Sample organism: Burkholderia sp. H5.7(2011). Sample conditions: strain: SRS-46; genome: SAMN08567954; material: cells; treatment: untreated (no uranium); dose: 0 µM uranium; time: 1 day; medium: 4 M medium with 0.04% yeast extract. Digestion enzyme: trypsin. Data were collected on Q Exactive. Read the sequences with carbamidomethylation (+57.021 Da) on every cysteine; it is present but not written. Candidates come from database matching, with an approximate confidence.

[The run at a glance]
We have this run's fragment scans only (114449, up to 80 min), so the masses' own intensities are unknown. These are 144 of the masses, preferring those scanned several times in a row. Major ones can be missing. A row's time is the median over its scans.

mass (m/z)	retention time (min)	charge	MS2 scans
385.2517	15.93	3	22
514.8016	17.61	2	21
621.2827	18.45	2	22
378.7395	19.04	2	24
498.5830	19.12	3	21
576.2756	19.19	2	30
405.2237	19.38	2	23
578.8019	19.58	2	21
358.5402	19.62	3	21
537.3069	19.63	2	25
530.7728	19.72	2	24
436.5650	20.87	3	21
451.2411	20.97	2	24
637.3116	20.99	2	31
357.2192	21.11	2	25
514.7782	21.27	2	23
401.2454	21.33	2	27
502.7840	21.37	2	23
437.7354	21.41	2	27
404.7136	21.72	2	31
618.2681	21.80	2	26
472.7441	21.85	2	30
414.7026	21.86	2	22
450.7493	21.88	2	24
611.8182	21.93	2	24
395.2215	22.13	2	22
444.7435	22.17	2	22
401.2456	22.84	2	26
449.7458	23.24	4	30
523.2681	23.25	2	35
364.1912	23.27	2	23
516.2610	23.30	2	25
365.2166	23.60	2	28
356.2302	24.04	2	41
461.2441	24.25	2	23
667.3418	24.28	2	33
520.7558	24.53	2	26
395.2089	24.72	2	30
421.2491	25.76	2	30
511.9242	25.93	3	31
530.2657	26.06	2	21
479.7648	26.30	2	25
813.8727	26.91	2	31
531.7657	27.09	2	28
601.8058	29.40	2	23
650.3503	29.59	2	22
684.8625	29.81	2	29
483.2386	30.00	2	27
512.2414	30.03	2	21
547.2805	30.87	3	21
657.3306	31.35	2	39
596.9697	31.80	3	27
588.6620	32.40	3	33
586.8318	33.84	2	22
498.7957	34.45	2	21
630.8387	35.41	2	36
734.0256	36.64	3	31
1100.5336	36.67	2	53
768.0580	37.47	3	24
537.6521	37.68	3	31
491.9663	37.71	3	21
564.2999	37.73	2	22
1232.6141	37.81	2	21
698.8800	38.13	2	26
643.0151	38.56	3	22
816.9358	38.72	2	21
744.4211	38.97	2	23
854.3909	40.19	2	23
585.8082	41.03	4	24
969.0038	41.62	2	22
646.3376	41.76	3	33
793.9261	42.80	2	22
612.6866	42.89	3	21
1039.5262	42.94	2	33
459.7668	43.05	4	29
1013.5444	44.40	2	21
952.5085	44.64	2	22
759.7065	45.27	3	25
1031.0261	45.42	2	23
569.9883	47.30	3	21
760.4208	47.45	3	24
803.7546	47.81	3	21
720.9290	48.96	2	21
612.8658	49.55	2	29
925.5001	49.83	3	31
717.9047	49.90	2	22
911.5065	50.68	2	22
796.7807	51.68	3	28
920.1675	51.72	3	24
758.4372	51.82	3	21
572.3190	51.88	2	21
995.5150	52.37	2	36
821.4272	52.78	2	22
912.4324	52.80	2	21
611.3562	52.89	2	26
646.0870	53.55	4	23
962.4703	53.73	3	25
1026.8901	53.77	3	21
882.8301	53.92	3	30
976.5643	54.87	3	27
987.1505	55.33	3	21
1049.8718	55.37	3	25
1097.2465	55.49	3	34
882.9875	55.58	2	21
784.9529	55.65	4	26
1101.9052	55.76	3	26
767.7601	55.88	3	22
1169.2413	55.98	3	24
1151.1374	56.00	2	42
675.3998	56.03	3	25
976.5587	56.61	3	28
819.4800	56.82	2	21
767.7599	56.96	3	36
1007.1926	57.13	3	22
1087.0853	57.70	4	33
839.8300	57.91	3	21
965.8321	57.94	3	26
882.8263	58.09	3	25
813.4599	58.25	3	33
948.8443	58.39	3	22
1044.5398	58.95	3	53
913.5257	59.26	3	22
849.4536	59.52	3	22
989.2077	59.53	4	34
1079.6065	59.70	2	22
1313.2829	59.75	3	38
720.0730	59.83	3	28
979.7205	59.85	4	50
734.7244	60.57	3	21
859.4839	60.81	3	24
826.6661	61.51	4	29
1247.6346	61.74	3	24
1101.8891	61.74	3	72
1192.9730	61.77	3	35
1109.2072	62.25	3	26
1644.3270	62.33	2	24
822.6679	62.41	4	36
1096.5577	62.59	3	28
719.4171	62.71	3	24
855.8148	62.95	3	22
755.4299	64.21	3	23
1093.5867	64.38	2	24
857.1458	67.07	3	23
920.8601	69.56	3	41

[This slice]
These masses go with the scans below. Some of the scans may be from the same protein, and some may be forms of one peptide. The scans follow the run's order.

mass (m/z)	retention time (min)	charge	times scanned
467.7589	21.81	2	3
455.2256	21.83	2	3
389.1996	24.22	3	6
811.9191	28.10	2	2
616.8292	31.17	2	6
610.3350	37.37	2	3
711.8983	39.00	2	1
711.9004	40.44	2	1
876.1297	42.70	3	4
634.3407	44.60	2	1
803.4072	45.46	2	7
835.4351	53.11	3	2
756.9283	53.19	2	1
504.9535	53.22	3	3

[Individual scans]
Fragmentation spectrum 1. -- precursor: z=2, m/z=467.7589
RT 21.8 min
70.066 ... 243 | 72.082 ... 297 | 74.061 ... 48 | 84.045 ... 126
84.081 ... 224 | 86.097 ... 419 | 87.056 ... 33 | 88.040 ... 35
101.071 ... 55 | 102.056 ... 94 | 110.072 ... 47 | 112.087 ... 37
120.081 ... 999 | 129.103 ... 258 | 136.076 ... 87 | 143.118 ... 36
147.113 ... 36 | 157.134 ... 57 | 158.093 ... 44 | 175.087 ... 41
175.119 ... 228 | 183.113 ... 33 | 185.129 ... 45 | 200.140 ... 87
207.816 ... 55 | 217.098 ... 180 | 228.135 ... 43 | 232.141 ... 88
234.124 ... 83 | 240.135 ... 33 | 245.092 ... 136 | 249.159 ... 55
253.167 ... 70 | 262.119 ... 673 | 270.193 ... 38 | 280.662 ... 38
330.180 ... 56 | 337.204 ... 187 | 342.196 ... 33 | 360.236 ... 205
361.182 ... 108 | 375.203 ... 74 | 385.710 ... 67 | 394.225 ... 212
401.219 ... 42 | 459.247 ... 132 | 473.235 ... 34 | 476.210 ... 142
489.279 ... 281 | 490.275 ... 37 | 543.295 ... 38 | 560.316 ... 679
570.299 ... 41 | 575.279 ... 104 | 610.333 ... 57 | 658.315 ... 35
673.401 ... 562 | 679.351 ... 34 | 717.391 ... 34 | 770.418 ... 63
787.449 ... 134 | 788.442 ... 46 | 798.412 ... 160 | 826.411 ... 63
Rank 1: FNLAEKGR (confidence 0.99)
Interpreted peaks: 175.12 [y1]; 232.14 [y2]; 360.24 [y3]; 489.28 [y4]; 560.32 [y5]; 280.66 [y5^2+]; 673.40 [y6]; 337.20 [y6^2+]; 787.45 [y7]; 394.23 [y7^2+]; 262.12 [b2]; 375.20 [b3]; 575.28 [b5]; 158.09 [y1-NH3]; 543.30 [y5-NH3]; 770.42 [y7-NH3]; 385.71 [y7-NH3^2+]; 245.09 [b2-NH3]; 234.12 [a2]; 459.25 [prec-NH3^2+]; 157.13 [int. LA-CO]; 185.13 [int. LA]; 200.14 [int. NL-CO]; 228.14 [int. NL]; 84.05 [Imm-E-H2O]; 84.08 [Imm-K-NH3]; 86.10 [Imm-L/I]; 87.06 [Imm-N]; 102.06 [Imm-E]; 112.09 [Imm-R-NH3]; 120.08 [Imm-F]

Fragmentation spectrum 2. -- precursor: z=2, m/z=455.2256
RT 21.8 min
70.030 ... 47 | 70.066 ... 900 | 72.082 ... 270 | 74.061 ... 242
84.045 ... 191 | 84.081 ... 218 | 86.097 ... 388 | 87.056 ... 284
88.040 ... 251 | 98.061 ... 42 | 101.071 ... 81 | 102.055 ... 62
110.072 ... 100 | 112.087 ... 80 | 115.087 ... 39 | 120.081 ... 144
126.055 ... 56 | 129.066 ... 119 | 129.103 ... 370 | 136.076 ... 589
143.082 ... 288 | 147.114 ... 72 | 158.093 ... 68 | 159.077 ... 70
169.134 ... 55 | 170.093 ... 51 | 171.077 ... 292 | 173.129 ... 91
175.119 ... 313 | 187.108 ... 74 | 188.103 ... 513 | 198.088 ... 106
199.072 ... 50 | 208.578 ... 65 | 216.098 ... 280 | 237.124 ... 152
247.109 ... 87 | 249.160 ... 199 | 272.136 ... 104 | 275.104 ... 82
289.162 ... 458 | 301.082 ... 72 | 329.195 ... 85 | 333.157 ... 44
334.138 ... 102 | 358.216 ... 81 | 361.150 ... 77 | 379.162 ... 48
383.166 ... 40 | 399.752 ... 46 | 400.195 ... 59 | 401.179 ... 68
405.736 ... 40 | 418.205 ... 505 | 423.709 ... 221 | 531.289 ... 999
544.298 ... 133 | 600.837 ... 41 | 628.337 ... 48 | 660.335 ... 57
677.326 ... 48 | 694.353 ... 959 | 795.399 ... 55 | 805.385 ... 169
Rank 1: NTYLENR (confidence 0.99)
Interpreted peaks: 175.12 [y1]; 289.16 [y2]; 418.21 [y3]; 531.29 [y4]; 694.35 [y5]; 795.40 [y6]; 216.10 [b2]; 379.16 [b3]; 158.09 [y1-NH3]; 272.14 [y2-NH3]; 400.20 [y3-H2O]; 401.18 [y3-NH3]; 677.33 [y5-NH3]; 198.09 [b2-H2O]; 199.07 [b2-NH3]; 361.15 [b3-H2O]; 87.06 [a1]; 188.10 [a2]; 74.06 [Imm-T]; 84.05 [Imm-E-H2O]; 86.10 [Imm-L/I]; 102.06 [Imm-E]; 112.09 [Imm-R-NH3]; 136.08 [Imm-Y]

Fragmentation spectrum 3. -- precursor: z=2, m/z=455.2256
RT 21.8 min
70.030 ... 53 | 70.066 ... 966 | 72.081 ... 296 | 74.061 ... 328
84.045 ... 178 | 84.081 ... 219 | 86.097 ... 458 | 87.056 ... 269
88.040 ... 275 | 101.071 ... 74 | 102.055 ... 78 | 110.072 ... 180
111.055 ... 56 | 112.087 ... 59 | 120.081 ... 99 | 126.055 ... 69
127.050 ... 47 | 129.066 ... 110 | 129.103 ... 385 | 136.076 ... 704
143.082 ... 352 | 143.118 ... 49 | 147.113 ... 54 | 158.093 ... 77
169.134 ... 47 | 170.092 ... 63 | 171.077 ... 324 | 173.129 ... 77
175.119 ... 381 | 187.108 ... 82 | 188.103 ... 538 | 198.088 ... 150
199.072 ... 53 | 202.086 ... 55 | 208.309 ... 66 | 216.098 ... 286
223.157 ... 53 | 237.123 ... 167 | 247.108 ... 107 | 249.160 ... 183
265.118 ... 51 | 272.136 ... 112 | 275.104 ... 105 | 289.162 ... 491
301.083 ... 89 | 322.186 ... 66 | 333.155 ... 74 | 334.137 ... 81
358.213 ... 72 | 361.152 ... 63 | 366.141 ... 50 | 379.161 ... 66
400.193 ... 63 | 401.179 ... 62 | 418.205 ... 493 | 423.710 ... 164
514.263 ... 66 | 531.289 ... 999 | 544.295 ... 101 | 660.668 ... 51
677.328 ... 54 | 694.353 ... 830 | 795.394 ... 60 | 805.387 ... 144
The same precursor as scan 2 and at about the same time. Recurring here: that scan's b2, b3, y1, y2, y3, y4, y5 and y6.
Rank 1: NTYLENR (confidence 0.99)
Interpreted peaks: 175.12 [y1]; 289.16 [y2]; 418.21 [y3]; 531.29 [y4]; 694.35 [y5]; 795.39 [y6]; 216.10 [b2]; 379.16 [b3]; 158.09 [y1-NH3]; 272.14 [y2-NH3]; 400.19 [y3-H2O]; 401.18 [y3-NH3]; 514.26 [y4-NH3]; 677.33 [y5-NH3]; 198.09 [b2-H2O]; 199.07 [b2-NH3]; 361.15 [b3-H2O]; 87.06 [a1]; 188.10 [a2]; 237.12 [int. TY-CO]; 247.11 [int. TY-H2O]; 265.12 [int. TY]; 74.06 [Imm-T]; 84.05 [Imm-E-H2O]; 86.10 [Imm-L/I]; 102.06 [Imm-E]; 112.09 [Imm-R-NH3]; 136.08 [Imm-Y]

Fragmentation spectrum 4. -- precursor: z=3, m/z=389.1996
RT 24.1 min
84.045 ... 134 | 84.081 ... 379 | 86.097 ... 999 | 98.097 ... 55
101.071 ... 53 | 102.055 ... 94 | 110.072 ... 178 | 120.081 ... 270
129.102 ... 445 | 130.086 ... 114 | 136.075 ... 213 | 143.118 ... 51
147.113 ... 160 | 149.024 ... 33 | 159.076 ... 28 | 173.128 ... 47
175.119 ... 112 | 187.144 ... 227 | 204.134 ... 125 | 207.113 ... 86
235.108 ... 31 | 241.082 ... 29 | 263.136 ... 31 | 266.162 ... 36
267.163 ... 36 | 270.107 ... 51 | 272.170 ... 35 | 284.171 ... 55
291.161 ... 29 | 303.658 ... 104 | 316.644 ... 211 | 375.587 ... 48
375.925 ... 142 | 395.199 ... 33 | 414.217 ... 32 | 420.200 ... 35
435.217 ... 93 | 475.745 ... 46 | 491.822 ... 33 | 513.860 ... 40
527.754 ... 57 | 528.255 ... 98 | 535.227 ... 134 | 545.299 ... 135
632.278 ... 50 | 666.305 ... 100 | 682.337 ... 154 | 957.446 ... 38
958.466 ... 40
Rank 1: no confident match

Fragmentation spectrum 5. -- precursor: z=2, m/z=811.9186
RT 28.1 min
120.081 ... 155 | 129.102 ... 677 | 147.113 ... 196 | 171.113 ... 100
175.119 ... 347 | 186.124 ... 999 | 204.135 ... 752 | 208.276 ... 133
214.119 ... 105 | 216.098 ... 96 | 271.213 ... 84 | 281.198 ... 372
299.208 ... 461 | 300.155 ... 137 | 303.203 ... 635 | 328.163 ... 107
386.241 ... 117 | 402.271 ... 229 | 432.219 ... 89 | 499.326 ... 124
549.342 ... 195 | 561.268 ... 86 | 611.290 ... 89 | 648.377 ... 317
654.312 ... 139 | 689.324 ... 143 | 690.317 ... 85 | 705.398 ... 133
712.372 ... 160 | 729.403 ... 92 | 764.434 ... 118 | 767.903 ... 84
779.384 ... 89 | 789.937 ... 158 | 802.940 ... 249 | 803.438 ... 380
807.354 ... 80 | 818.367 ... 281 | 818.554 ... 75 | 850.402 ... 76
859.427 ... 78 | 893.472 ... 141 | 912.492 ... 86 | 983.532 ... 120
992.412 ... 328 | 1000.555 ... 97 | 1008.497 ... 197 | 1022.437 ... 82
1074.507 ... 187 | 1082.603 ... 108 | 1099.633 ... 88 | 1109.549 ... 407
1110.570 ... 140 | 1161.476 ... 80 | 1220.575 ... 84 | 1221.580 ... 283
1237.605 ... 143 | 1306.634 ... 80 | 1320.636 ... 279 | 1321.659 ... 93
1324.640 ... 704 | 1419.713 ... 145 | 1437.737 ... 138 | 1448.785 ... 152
Rank 1: GKISQTDESQFVVGK (confidence 0.99)
Interpreted peaks: 147.11 [y1]; 204.14 [y2]; 303.20 [y3]; 402.27 [y4]; 549.34 [y5]; 764.43 [y7]; 893.47 [y8]; 1008.50 [y9]; 1109.55 [y10]; 1237.61 [y11]; 1324.64 [y12]; 1437.74 [y13]; 186.12 [b2]; 299.21 [b3]; 386.24 [b4]; 859.43 [b8]; 1074.51 [b10]; 1221.58 [b11]; 611.29 [b11^2+]; 1320.64 [b12]; 1419.71 [b13]; 129.10 [y1-H2O]; 1220.58 [y11-NH3]; 1306.63 [y12-H2O]; 654.31 [y12-NH3^2+]; 281.20 [b3-H2O]; 712.37 [b7-H2O]; 271.21 [a3]; 216.10 [int. SQ]; 120.08 [Imm-F]

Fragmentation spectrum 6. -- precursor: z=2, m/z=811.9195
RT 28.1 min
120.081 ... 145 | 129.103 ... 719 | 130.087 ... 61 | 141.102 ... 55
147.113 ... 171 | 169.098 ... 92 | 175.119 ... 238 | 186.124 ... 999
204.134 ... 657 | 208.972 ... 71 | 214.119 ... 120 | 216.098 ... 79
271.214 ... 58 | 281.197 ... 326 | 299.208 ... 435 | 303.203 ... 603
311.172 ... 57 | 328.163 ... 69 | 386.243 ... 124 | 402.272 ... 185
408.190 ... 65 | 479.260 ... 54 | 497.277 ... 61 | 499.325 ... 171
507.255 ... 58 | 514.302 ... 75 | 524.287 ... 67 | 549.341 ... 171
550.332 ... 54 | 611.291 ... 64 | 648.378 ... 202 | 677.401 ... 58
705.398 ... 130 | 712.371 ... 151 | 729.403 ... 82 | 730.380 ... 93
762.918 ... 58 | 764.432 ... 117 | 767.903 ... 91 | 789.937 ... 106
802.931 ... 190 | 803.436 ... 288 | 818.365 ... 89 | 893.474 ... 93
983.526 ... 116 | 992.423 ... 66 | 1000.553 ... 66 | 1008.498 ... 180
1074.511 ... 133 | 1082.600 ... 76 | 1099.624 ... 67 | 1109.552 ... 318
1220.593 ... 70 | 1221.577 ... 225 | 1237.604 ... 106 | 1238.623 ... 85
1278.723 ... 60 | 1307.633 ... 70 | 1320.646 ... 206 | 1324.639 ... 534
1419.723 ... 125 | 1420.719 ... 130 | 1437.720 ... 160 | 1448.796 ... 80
Same precursor as scan 5 and at about the same time. Shared peaks include that scan's y5, y7, y8, y9, y10, y11, y12 and y13.
Rank 1: GKISQTDESQFVVGK (confidence 0.99)
Interpreted peaks: 147.11 [y1]; 204.13 [y2]; 303.20 [y3]; 402.27 [y4]; 549.34 [y5]; 677.40 [y6]; 764.43 [y7]; 893.47 [y8]; 1008.50 [y9]; 1109.55 [y10]; 1237.60 [y11]; 1324.64 [y12]; 1437.72 [y13]; 186.12 [b2]; 299.21 [b3]; 386.24 [b4]; 514.30 [b5]; 730.38 [b7]; 1074.51 [b10]; 1221.58 [b11]; 611.29 [b11^2+]; 1320.65 [b12]; 1419.72 [b13]; 129.10 [y1-H2O]; 130.09 [y1-NH3]; 1220.59 [y11-NH3]; 169.10 [b2-NH3]; 281.20 [b3-H2O]; 497.28 [b5-NH3]; 712.37 [b7-H2O]; 271.21 [a3]; 216.10 [int. SQ]; 120.08 [Imm-F]; 1420.72 [b13 M+1]

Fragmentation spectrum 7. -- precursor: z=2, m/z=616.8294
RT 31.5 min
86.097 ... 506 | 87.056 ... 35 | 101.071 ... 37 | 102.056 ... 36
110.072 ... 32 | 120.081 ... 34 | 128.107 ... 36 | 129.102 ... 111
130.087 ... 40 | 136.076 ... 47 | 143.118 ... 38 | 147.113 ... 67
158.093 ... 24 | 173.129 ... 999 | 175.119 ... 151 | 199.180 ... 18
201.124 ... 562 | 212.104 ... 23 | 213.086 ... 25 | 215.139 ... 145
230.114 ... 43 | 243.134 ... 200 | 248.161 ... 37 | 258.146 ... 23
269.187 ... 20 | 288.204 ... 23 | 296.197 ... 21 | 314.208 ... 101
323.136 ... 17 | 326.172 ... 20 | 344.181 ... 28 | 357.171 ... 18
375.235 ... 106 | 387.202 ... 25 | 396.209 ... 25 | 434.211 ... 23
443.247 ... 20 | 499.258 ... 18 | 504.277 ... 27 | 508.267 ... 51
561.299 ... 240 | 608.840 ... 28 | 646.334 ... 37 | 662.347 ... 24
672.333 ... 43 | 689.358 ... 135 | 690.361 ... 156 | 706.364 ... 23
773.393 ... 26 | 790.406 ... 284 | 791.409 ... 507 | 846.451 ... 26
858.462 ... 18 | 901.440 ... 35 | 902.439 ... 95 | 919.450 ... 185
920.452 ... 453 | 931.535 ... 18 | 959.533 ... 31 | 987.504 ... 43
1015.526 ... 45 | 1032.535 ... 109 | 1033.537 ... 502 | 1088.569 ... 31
Rank 1: SILETQGESLR (confidence 0.65); alternatively SIIETQGESLR (confidence 0.30)
Mass alone cannot separate the I and L versions.
Interpreted peaks (first sequence): 175.12 [y1]; 288.20 [y2]; 375.24 [y3]; 504.28 [y4]; 561.30 [y5]; 689.36 [y6]; 790.41 [y7]; 919.45 [y8]; 1032.54 [y9]; 201.12 [b2]; 314.21 [b3]; 443.25 [b4]; 158.09 [y1-NH3]; 672.33 [y6-NH3]; 901.44 [y8-H2O]; 296.20 [b3-H2O]; 173.13 [a2]; 212.10 [int. TQ-H2O]; 215.14 [int. LE-CO]; 230.11 [int. TQ]; 243.13 [int. LE]; 326.17 [int. LET-H2O]; 344.18 [int. LET]; 86.10 [Imm-L/I]; 101.07 [Imm-Q]; 102.06 [Imm-E]

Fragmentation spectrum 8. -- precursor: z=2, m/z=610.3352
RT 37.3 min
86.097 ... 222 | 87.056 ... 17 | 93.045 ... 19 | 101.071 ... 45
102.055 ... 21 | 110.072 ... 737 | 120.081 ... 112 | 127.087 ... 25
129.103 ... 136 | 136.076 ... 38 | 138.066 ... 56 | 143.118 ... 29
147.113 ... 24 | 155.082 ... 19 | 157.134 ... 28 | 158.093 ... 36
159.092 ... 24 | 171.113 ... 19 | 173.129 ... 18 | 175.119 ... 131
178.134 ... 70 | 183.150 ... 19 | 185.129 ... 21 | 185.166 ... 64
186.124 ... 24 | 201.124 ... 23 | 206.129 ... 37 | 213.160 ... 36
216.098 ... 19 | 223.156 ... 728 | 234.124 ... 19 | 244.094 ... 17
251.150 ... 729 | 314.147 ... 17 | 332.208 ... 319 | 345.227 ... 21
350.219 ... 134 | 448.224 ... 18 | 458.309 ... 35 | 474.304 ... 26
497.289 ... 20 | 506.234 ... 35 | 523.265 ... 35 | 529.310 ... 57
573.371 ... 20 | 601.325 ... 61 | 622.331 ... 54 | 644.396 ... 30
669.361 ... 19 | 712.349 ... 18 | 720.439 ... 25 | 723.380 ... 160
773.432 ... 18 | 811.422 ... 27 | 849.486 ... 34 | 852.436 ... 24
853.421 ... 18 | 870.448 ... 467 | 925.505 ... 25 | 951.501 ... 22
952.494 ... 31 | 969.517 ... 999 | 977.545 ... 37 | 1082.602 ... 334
Rank 1: HLVFTVNSFR (confidence 0.99)
Interpreted peaks: 175.12 [y1]; 523.27 [y4]; 622.33 [y5]; 723.38 [y6]; 870.45 [y7]; 969.52 [y8]; 1082.60 [y9]; 251.15 [b2]; 350.22 [b3]; 497.29 [b4]; 158.09 [y1-NH3]; 506.23 [y4-NH3]; 852.44 [y7-H2O]; 853.42 [y7-NH3]; 951.50 [y8-H2O]; 952.49 [y8-NH3]; 332.21 [b3-H2O]; 223.16 [a2]; 601.33 [prec-H2O^2+]; 173.13 [int. TV-CO]; 185.17 [int. LV-CO]; 201.12 [int. TV]; 213.16 [int. LV]; 86.10 [Imm-L/I]; 87.06 [Imm-N]; 110.07 [Imm-H]; 120.08 [Imm-F]

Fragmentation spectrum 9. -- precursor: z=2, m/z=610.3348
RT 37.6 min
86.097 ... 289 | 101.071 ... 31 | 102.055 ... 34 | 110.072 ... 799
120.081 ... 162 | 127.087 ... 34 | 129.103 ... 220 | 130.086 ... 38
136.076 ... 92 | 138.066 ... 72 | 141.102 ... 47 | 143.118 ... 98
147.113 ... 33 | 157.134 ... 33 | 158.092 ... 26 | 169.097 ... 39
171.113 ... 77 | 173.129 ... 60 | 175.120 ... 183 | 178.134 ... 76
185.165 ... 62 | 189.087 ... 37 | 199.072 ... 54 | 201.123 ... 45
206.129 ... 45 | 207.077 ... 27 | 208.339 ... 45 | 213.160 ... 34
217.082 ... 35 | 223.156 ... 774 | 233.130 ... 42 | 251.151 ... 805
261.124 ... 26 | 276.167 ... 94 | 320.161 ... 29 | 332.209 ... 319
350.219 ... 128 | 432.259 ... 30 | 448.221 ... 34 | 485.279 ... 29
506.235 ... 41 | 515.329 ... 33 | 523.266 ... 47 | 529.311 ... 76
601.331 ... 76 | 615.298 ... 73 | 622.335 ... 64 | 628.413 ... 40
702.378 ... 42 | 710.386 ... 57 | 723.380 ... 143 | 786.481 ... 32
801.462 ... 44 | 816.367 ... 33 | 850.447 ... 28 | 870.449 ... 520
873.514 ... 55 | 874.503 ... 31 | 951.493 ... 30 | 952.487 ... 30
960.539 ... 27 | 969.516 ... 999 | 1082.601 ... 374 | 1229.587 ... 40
Same precursor as scan 8 and at about the same time. Shared peaks include that scan's b3, y1, y4, y5, y6, y7, y8 and y9.
Rank 1: HLVFTVNSFR (confidence 0.99)
Interpreted peaks: 175.12 [y1]; 523.27 [y4]; 622.34 [y5]; 723.38 [y6]; 870.45 [y7]; 969.52 [y8]; 1082.60 [y9]; 251.15 [b2]; 350.22 [b3]; 158.09 [y1-NH3]; 506.24 [y4-NH3]; 952.49 [y8-NH3]; 332.21 [b3-H2O]; 223.16 [a2]; 601.33 [prec-H2O^2+]; 173.13 [int. TV-CO]; 185.17 [int. LV-CO]; 201.12 [int. TV]; 213.16 [int. LV]; 448.22 [int. VNSF]; 86.10 [Imm-L/I]; 110.07 [Imm-H]; 120.08 [Imm-F]

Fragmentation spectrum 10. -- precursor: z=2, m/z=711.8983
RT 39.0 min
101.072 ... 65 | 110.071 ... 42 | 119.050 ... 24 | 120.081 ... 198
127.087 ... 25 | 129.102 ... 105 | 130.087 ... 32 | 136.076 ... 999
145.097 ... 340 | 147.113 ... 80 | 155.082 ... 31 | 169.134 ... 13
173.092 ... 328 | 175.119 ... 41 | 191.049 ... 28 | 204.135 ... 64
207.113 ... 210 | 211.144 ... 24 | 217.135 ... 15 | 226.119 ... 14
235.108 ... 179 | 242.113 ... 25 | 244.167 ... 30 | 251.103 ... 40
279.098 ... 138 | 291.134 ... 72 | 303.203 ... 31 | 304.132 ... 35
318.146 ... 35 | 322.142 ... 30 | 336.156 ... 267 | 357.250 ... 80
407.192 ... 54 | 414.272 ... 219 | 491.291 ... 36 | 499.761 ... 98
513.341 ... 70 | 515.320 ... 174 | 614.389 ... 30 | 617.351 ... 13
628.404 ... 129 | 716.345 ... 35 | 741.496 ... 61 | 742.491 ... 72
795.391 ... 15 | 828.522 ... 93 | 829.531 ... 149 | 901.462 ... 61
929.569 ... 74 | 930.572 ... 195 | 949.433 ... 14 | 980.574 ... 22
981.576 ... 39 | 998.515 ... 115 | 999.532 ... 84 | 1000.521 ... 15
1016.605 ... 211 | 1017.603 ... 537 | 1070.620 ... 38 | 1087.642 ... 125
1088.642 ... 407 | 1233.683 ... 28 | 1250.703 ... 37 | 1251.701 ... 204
Rank 1: TAYASTSILTGPLK (confidence 0.99)
Interpreted peaks: 147.11 [y1]; 357.25 [y3]; 414.27 [y4]; 515.32 [y5]; 628.40 [y6]; 741.50 [y7]; 828.52 [y8]; 929.57 [y9]; 1016.61 [y10]; 1087.64 [y11]; 1250.70 [y12]; 173.09 [b2]; 336.16 [b3]; 407.19 [b4]; 795.39 [b8]; 129.10 [y1-H2O]; 130.09 [y1-NH3]; 1070.62 [y11-NH3]; 1233.68 [y12-NH3]; 155.08 [b2-H2O]; 318.15 [b3-H2O]; 145.10 [a2]; 207.11 [int. AY-CO]; 211.14 [int. PL]; 235.11 [int. AY]; 304.13 [int. YAS-H2O]; 322.14 [int. YAS]; 136.08 [Imm-Y]

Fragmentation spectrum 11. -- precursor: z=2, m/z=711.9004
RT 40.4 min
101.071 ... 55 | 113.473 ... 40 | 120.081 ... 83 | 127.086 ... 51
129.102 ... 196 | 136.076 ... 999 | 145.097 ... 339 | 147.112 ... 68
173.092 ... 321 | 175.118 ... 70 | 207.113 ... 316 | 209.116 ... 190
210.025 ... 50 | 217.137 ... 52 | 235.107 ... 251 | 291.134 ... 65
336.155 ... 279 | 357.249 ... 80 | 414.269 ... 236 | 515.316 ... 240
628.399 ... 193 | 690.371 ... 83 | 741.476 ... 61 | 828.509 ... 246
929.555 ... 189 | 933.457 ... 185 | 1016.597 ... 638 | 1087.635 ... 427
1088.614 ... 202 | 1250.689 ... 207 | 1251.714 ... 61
The same precursor as scan 10. Shared peaks include that scan's y4, y5, y6, y8, y9, y10, y11 and y12.
Rank 1: TAYASTSILTGPLK (confidence 0.99)
Interpreted peaks: 147.11 [y1]; 357.25 [y3]; 414.27 [y4]; 515.32 [y5]; 628.40 [y6]; 741.48 [y7]; 828.51 [y8]; 929.56 [y9]; 1016.60 [y10]; 1087.64 [y11]; 1250.69 [y12]; 173.09 [b2]; 336.16 [b3]; 129.10 [y1-H2O]; 145.10 [a2]; 207.11 [int. AY-CO]; 235.11 [int. AY]; 136.08 [Imm-Y]

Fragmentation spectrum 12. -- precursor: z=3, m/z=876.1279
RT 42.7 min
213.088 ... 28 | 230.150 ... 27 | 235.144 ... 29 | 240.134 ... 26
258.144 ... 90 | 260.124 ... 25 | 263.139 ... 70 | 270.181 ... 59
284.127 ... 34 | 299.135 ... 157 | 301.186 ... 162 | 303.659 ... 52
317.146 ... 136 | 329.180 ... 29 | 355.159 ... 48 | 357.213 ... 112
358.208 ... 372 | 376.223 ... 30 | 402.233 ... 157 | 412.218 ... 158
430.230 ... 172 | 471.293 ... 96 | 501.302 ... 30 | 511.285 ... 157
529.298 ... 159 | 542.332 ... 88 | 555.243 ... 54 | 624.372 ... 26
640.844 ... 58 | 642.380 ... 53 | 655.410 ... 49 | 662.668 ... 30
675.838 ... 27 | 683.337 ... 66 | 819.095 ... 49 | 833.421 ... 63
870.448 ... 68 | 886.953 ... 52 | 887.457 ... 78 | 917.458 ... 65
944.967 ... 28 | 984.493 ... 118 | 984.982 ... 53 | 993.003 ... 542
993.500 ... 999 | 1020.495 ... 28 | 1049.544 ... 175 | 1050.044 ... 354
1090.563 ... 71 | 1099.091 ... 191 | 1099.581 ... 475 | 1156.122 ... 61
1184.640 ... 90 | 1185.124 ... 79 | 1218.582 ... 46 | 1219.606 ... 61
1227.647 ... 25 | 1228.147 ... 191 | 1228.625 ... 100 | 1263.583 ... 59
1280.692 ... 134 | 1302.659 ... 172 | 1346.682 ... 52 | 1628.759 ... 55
Rank 1: none found

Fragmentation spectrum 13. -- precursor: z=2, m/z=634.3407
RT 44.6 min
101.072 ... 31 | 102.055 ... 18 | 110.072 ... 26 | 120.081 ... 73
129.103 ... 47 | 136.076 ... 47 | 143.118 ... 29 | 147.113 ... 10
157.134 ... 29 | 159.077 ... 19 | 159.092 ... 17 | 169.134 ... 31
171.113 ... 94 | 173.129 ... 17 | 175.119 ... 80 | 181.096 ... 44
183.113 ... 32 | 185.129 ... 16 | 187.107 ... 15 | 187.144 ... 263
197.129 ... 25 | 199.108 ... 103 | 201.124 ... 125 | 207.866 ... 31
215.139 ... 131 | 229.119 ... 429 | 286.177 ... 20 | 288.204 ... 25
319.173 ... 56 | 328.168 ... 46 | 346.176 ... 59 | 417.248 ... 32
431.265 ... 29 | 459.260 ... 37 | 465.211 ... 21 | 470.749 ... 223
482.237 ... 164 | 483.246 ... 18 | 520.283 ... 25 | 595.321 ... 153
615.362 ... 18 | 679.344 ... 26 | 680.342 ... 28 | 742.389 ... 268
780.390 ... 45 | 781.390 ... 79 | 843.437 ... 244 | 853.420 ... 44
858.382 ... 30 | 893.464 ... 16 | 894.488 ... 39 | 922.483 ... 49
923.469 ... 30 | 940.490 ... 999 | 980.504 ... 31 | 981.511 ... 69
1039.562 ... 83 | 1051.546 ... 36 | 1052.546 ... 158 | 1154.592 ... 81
Rank 1: IDVPTFIYGSR (confidence 0.99)
Interpreted peaks: 175.12 [y1]; 319.17 [y3]; 482.24 [y4]; 595.32 [y5]; 742.39 [y6]; 843.44 [y7]; 940.49 [y8]; 470.75 [y8^2+]; 1039.56 [y9]; 520.28 [y9^2+]; 1154.59 [y10]; 229.12 [b2]; 465.21 [y4-NH3]; 922.48 [y8-H2O]; 923.47 [y8-NH3]; 201.12 [a2]; 169.13 [int. VP-CO]; 171.11 [int. PT-CO]; 181.10 [int. PT-H2O]; 197.13 [int. VP]; 199.11 [int. PT]; 328.17 [int. PTF-H2O]; 346.18 [int. PTF]; 459.26 [int. PTFI]; 120.08 [Imm-F]; 136.08 [Imm-Y]
Looks chimeric with: TLASLTFDELR (2+, m/z 633.34): 215.14 [b2]; 286.18 [b3]; 288.20 [y2]; 417.25 [y3]; 679.34 [y5]; 780.39 [y6]; 980.50 [y8]; 1051.55 [y9]

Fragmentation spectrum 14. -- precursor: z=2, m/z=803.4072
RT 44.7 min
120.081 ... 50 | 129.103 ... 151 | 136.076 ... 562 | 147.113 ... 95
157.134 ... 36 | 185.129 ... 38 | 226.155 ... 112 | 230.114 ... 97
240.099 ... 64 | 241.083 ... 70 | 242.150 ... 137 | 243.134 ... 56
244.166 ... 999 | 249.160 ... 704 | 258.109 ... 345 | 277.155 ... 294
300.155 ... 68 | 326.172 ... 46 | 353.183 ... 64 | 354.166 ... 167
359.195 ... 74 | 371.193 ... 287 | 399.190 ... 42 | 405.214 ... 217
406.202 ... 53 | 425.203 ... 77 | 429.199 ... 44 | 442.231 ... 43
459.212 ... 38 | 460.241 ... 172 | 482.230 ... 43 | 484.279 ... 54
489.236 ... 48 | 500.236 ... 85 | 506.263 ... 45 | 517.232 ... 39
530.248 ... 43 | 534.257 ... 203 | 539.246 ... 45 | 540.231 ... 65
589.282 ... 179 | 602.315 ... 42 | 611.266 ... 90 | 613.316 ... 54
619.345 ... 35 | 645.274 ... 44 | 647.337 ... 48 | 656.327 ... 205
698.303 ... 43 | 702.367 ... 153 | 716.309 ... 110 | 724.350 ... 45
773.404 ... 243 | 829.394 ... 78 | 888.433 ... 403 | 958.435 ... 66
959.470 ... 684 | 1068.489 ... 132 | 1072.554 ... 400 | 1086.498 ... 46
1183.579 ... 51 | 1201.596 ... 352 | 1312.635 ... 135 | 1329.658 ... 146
Rank 1: YLQELADALETDPK (confidence 0.99)
Interpreted peaks: 147.11 [y1]; 244.17 [y2]; 359.20 [y3]; 460.24 [y4]; 589.28 [y5]; 702.37 [y6]; 773.40 [y7]; 888.43 [y8]; 959.47 [y9]; 1072.55 [y10]; 1201.60 [y11]; 1329.66 [y12]; 277.16 [b2]; 405.21 [b3]; 534.26 [b4]; 647.34 [b5]; 129.10 [y1-H2O]; 226.16 [y2-H2O]; 442.23 [y4-H2O]; 1183.58 [y11-H2O]; 1312.64 [y12-NH3]; 656.33 [y12-H2O^2+]; 517.23 [b4-NH3]; 249.16 [a2]; 506.26 [a4]; 619.35 [a5]; 157.13 [int. LA-CO]; 185.13 [int. LA]; 230.11 [int. QE-CO]; 240.10 [int. QE-H2O]; 242.15 [int. LQ]; 243.13 [int. EL]; 258.11 [int. QE]; 300.16 [int. LAD]; 353.18 [int. LQE-H2O]; 371.19 [int. LQE]; 429.20 [int. ELAD]; 459.21 [int. LETD]; 484.28 [int. LQEL]; 136.08 [Imm-Y]

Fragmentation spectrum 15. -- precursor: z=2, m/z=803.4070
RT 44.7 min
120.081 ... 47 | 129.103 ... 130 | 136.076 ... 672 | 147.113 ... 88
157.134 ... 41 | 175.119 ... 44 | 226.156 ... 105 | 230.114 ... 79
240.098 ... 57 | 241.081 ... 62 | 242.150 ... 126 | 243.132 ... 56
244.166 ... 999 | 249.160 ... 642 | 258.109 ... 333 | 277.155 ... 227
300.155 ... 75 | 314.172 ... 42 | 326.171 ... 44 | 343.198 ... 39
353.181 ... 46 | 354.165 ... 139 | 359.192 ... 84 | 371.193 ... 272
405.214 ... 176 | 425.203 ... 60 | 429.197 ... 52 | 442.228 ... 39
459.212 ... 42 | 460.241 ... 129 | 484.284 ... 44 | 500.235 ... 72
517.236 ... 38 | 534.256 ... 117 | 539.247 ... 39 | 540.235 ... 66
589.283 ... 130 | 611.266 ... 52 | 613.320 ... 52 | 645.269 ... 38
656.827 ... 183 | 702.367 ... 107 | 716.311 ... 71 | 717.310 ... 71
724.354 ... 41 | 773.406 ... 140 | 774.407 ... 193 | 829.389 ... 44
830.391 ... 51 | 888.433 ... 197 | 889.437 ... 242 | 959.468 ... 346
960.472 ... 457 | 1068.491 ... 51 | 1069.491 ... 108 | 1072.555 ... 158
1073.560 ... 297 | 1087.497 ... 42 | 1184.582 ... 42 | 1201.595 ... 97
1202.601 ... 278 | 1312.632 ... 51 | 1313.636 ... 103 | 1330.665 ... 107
Same precursor as scan 14 and at about the same time. The peaks in common include that scan's y4, y5, y6, y7, y8, y9, y10 and y11.
Rank 1: YLQELADALETDPK (confidence 0.99)
Interpreted peaks: 147.11 [y1]; 244.17 [y2]; 359.19 [y3]; 460.24 [y4]; 589.28 [y5]; 702.37 [y6]; 773.41 [y7]; 888.43 [y8]; 959.47 [y9]; 1072.56 [y10]; 1201.60 [y11]; 277.16 [b2]; 405.21 [b3]; 534.26 [b4]; 129.10 [y1-H2O]; 226.16 [y2-H2O]; 442.23 [y4-H2O]; 1312.63 [y12-NH3]; 249.16 [a2]; 230.11 [int. QE-CO]; 240.10 [int. QE-H2O]; 242.15 [int. LQ]; 243.13 [int. EL]; 258.11 [int. QE]; 300.16 [int. LAD]; 314.17 [int. ELA]; 353.18 [int. LQE-H2O]; 371.19 [int. LQE]; 429.20 [int. ELAD]; 459.21 [int. LETD]; 136.08 [Imm-Y]

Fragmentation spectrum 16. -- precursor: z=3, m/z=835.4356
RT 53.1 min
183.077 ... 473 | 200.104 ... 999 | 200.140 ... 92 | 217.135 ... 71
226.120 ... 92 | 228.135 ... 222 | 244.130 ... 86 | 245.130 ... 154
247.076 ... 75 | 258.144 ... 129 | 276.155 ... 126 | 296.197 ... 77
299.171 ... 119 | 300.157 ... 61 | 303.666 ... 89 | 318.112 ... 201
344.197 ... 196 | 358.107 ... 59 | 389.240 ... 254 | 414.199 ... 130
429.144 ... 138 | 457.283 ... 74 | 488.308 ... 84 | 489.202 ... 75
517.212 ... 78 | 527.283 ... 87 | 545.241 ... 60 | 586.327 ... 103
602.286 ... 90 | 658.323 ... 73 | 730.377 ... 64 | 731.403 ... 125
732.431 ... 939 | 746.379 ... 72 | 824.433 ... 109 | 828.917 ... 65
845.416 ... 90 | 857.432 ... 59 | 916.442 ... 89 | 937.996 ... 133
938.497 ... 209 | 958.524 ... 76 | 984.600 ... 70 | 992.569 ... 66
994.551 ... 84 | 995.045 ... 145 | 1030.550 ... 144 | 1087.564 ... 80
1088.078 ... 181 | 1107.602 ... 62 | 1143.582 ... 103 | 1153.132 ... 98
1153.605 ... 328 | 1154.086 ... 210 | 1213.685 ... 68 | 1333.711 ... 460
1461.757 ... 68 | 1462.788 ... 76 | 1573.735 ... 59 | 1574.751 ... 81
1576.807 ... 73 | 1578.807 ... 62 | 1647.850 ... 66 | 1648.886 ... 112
Rank 1: AQMDAINIADKPEDFIPFVLEK (confidence 0.99)
Interpreted peaks: 276.16 [y2]; 389.24 [y3]; 488.31 [y4]; 732.43 [y6]; 992.57 [y8]; 1107.60 [y9]; 1333.71 [y11]; 731.40 [y12^2+]; 1576.81 [y13]; 1647.85 [y14]; 824.43 [y14^2+]; 938.00 [y16^2+]; 994.55 [y17^2+]; 1087.56 [y19^2+]; 200.10 [b2]; 517.21 [b5]; 857.43 [b8]; 258.14 [y2-H2O]; 183.08 [b2-NH3]; 429.14 [b4-NH3]; 200.14 [int. IN-CO]; 217.14 [int. PF-CO]; 228.14 [int. IN]; 244.13 [int. DK]; 245.13 [int. PF]; 247.08 [int. MD]; 299.17 [int. AIN]; 300.16 [int. DAI]; 318.11 [int. MDA]; 344.20 [int. PFV]; 414.20 [int. DAIN]; 457.28 [int. IPFV]; 586.33 [int. PFVLE]; 602.29 [int. PEDFI]; 938.50 [y16^2+ M+1]; 995.05 [y17^2+ M+1]

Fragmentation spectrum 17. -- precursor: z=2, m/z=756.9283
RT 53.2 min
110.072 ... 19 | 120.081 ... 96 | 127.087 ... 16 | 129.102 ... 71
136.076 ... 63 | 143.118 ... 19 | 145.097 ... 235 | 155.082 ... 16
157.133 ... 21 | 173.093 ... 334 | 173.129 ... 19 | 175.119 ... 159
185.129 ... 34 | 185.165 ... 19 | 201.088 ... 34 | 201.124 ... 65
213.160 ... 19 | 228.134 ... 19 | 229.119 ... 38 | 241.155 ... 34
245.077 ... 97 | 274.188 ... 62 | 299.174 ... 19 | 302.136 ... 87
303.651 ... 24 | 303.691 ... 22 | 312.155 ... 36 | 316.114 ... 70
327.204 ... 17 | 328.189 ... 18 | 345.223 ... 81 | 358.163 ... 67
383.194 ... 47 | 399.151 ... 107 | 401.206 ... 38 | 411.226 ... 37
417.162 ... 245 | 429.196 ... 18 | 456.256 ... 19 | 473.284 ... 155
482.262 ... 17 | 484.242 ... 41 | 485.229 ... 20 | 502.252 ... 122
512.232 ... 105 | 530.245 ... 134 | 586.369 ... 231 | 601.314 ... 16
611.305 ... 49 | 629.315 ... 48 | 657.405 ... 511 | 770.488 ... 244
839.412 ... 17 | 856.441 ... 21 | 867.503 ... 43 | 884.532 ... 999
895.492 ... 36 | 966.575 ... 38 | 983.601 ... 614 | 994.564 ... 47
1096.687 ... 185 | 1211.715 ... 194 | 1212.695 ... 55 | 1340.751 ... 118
Rank 1: TAEDLVNLAIQAVR (confidence 0.99)
Interpreted peaks: 175.12 [y1]; 274.19 [y2]; 345.22 [y3]; 473.28 [y4]; 586.37 [y5]; 657.41 [y6]; 770.49 [y7]; 884.53 [y8]; 983.60 [y9]; 1096.69 [y10]; 1211.72 [y11]; 1340.75 [y12]; 173.09 [b2]; 302.14 [b3]; 417.16 [b4]; 530.25 [b5]; 629.32 [b6]; 856.44 [b8]; 456.26 [y4-NH3]; 867.50 [y8-NH3]; 966.58 [y9-NH3]; 155.08 [b2-H2O]; 399.15 [b4-H2O]; 512.23 [b5-H2O]; 611.31 [b6-H2O]; 839.41 [b8-NH3]; 145.10 [a2]; 502.25 [a5]; 157.13 [int. LA-CO]; 185.13 [int. LA]; 185.17 [int. LV-CO]; 201.09 [int. AE]; 201.12 [int. DL-CO]; 213.16 [int. LV]; 228.13 [int. NL]; 229.12 [int. DL]; 245.08 [int. ED]; 299.17 [int. NLA]; 316.11 [int. AED]; 327.20 [int. LVN]; 328.19 [int. DLV]; 358.16 [int. EDL]; 429.20 [int. AEDL]

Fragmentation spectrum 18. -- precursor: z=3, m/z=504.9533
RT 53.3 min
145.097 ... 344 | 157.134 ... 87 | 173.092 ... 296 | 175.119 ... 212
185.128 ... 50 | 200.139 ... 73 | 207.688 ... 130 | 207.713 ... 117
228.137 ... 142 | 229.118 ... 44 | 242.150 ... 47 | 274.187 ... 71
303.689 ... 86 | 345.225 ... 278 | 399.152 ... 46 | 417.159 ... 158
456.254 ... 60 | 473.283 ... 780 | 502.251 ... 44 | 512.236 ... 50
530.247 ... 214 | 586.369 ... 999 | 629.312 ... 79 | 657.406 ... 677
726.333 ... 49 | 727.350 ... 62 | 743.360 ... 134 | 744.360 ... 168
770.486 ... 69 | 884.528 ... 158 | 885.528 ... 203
Same neutral mass as scan 17, at another charge and at about the same time. The peaks in common include scan 17's y1, y2, y3, y4, y5, y6, y7 and y8.
Rank 1: TAEDLVNLAIQAVR (confidence 0.99)
Interpreted peaks: 175.12 [y1]; 274.19 [y2]; 345.23 [y3]; 473.28 [y4]; 586.37 [y5]; 657.41 [y6]; 770.49 [y7]; 884.53 [y8]; 173.09 [b2]; 417.16 [b4]; 530.25 [b5]; 629.31 [b6]; 743.36 [b7]; 456.25 [y4-NH3]; 399.15 [b4-H2O]; 512.24 [b5-H2O]; 726.33 [b7-NH3]; 145.10 [a2]; 502.25 [a5]; 157.13 [int. LA-CO]; 185.13 [int. LA]; 200.14 [int. NL-CO]; 228.14 [int. NL]; 229.12 [int. DL]; 242.15 [int. IQ]

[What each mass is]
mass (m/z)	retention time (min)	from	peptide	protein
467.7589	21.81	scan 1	FNLAEKGR	Stress protein (A0A1B4PWZ1)
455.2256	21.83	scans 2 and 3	NTYLENR	a variant or close relative of Class I poly(R)-hydroxyalkanoic acid synthase (A0ABM6NN31)
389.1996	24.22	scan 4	not assigned	-
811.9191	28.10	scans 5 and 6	GKISQTDESQFVVGK	Class I poly(R)-hydroxyalkanoic acid synthase (A0ABM6NN31)
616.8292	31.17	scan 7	SILETQGESLR (I or L uncertain)	Class I poly(R)-hydroxyalkanoic acid synthase (A0ABM6NN31)
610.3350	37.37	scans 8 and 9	HLVFTVNSFR	Stress protein (A0A1B4PWZ1)
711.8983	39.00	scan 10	TAYASTSILTGPLK	a variant or close relative of Class I poly(R)-hydroxyalkanoic acid synthase (A0ABM6NN31)
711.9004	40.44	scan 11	TAYASTSILTGPLK	a variant or close relative of Class I poly(R)-hydroxyalkanoic acid synthase (A0ABM6NN31)
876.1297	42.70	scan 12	not assigned	-
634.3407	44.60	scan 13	IDVPTFIYGSR	Class I poly(R)-hydroxyalkanoic acid synthase (A0ABM6NN31)
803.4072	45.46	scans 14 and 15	YLQELADALETDPK	Class I poly(R)-hydroxyalkanoic acid synthase (A0ABM6NN31) (or a close relative)
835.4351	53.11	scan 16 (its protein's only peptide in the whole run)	AQMDAINIADKPEDFIPFVLEK	Magnesium and cobalt efflux protein CorC (A0A0J5XGB4) (rests on one peptide)
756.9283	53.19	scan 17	TAEDLVNLAIQAVR	Stress protein (A0A1B4PWZ1)
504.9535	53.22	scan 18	TAEDLVNLAIQAVR	Stress protein (A0A1B4PWZ1)

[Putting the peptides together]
- Scans 1, 8, 9, 17 and 18: 3 peptides of Stress protein (WT26_20685, A0A1B4PWZ1, Burkholderia cepacia). These scans cover residues 112-121, 147-154 and 183-196 of its 197 residues.
- Scans 2, 3, 5, 6, 7, 10, 11, 13, 14 and 15: 6 peptides of Class I poly(R)-hydroxyalkanoic acid synthase (CO711_00625, A0ABM6NN31, Burkholderia cepacia) or of its close relatives.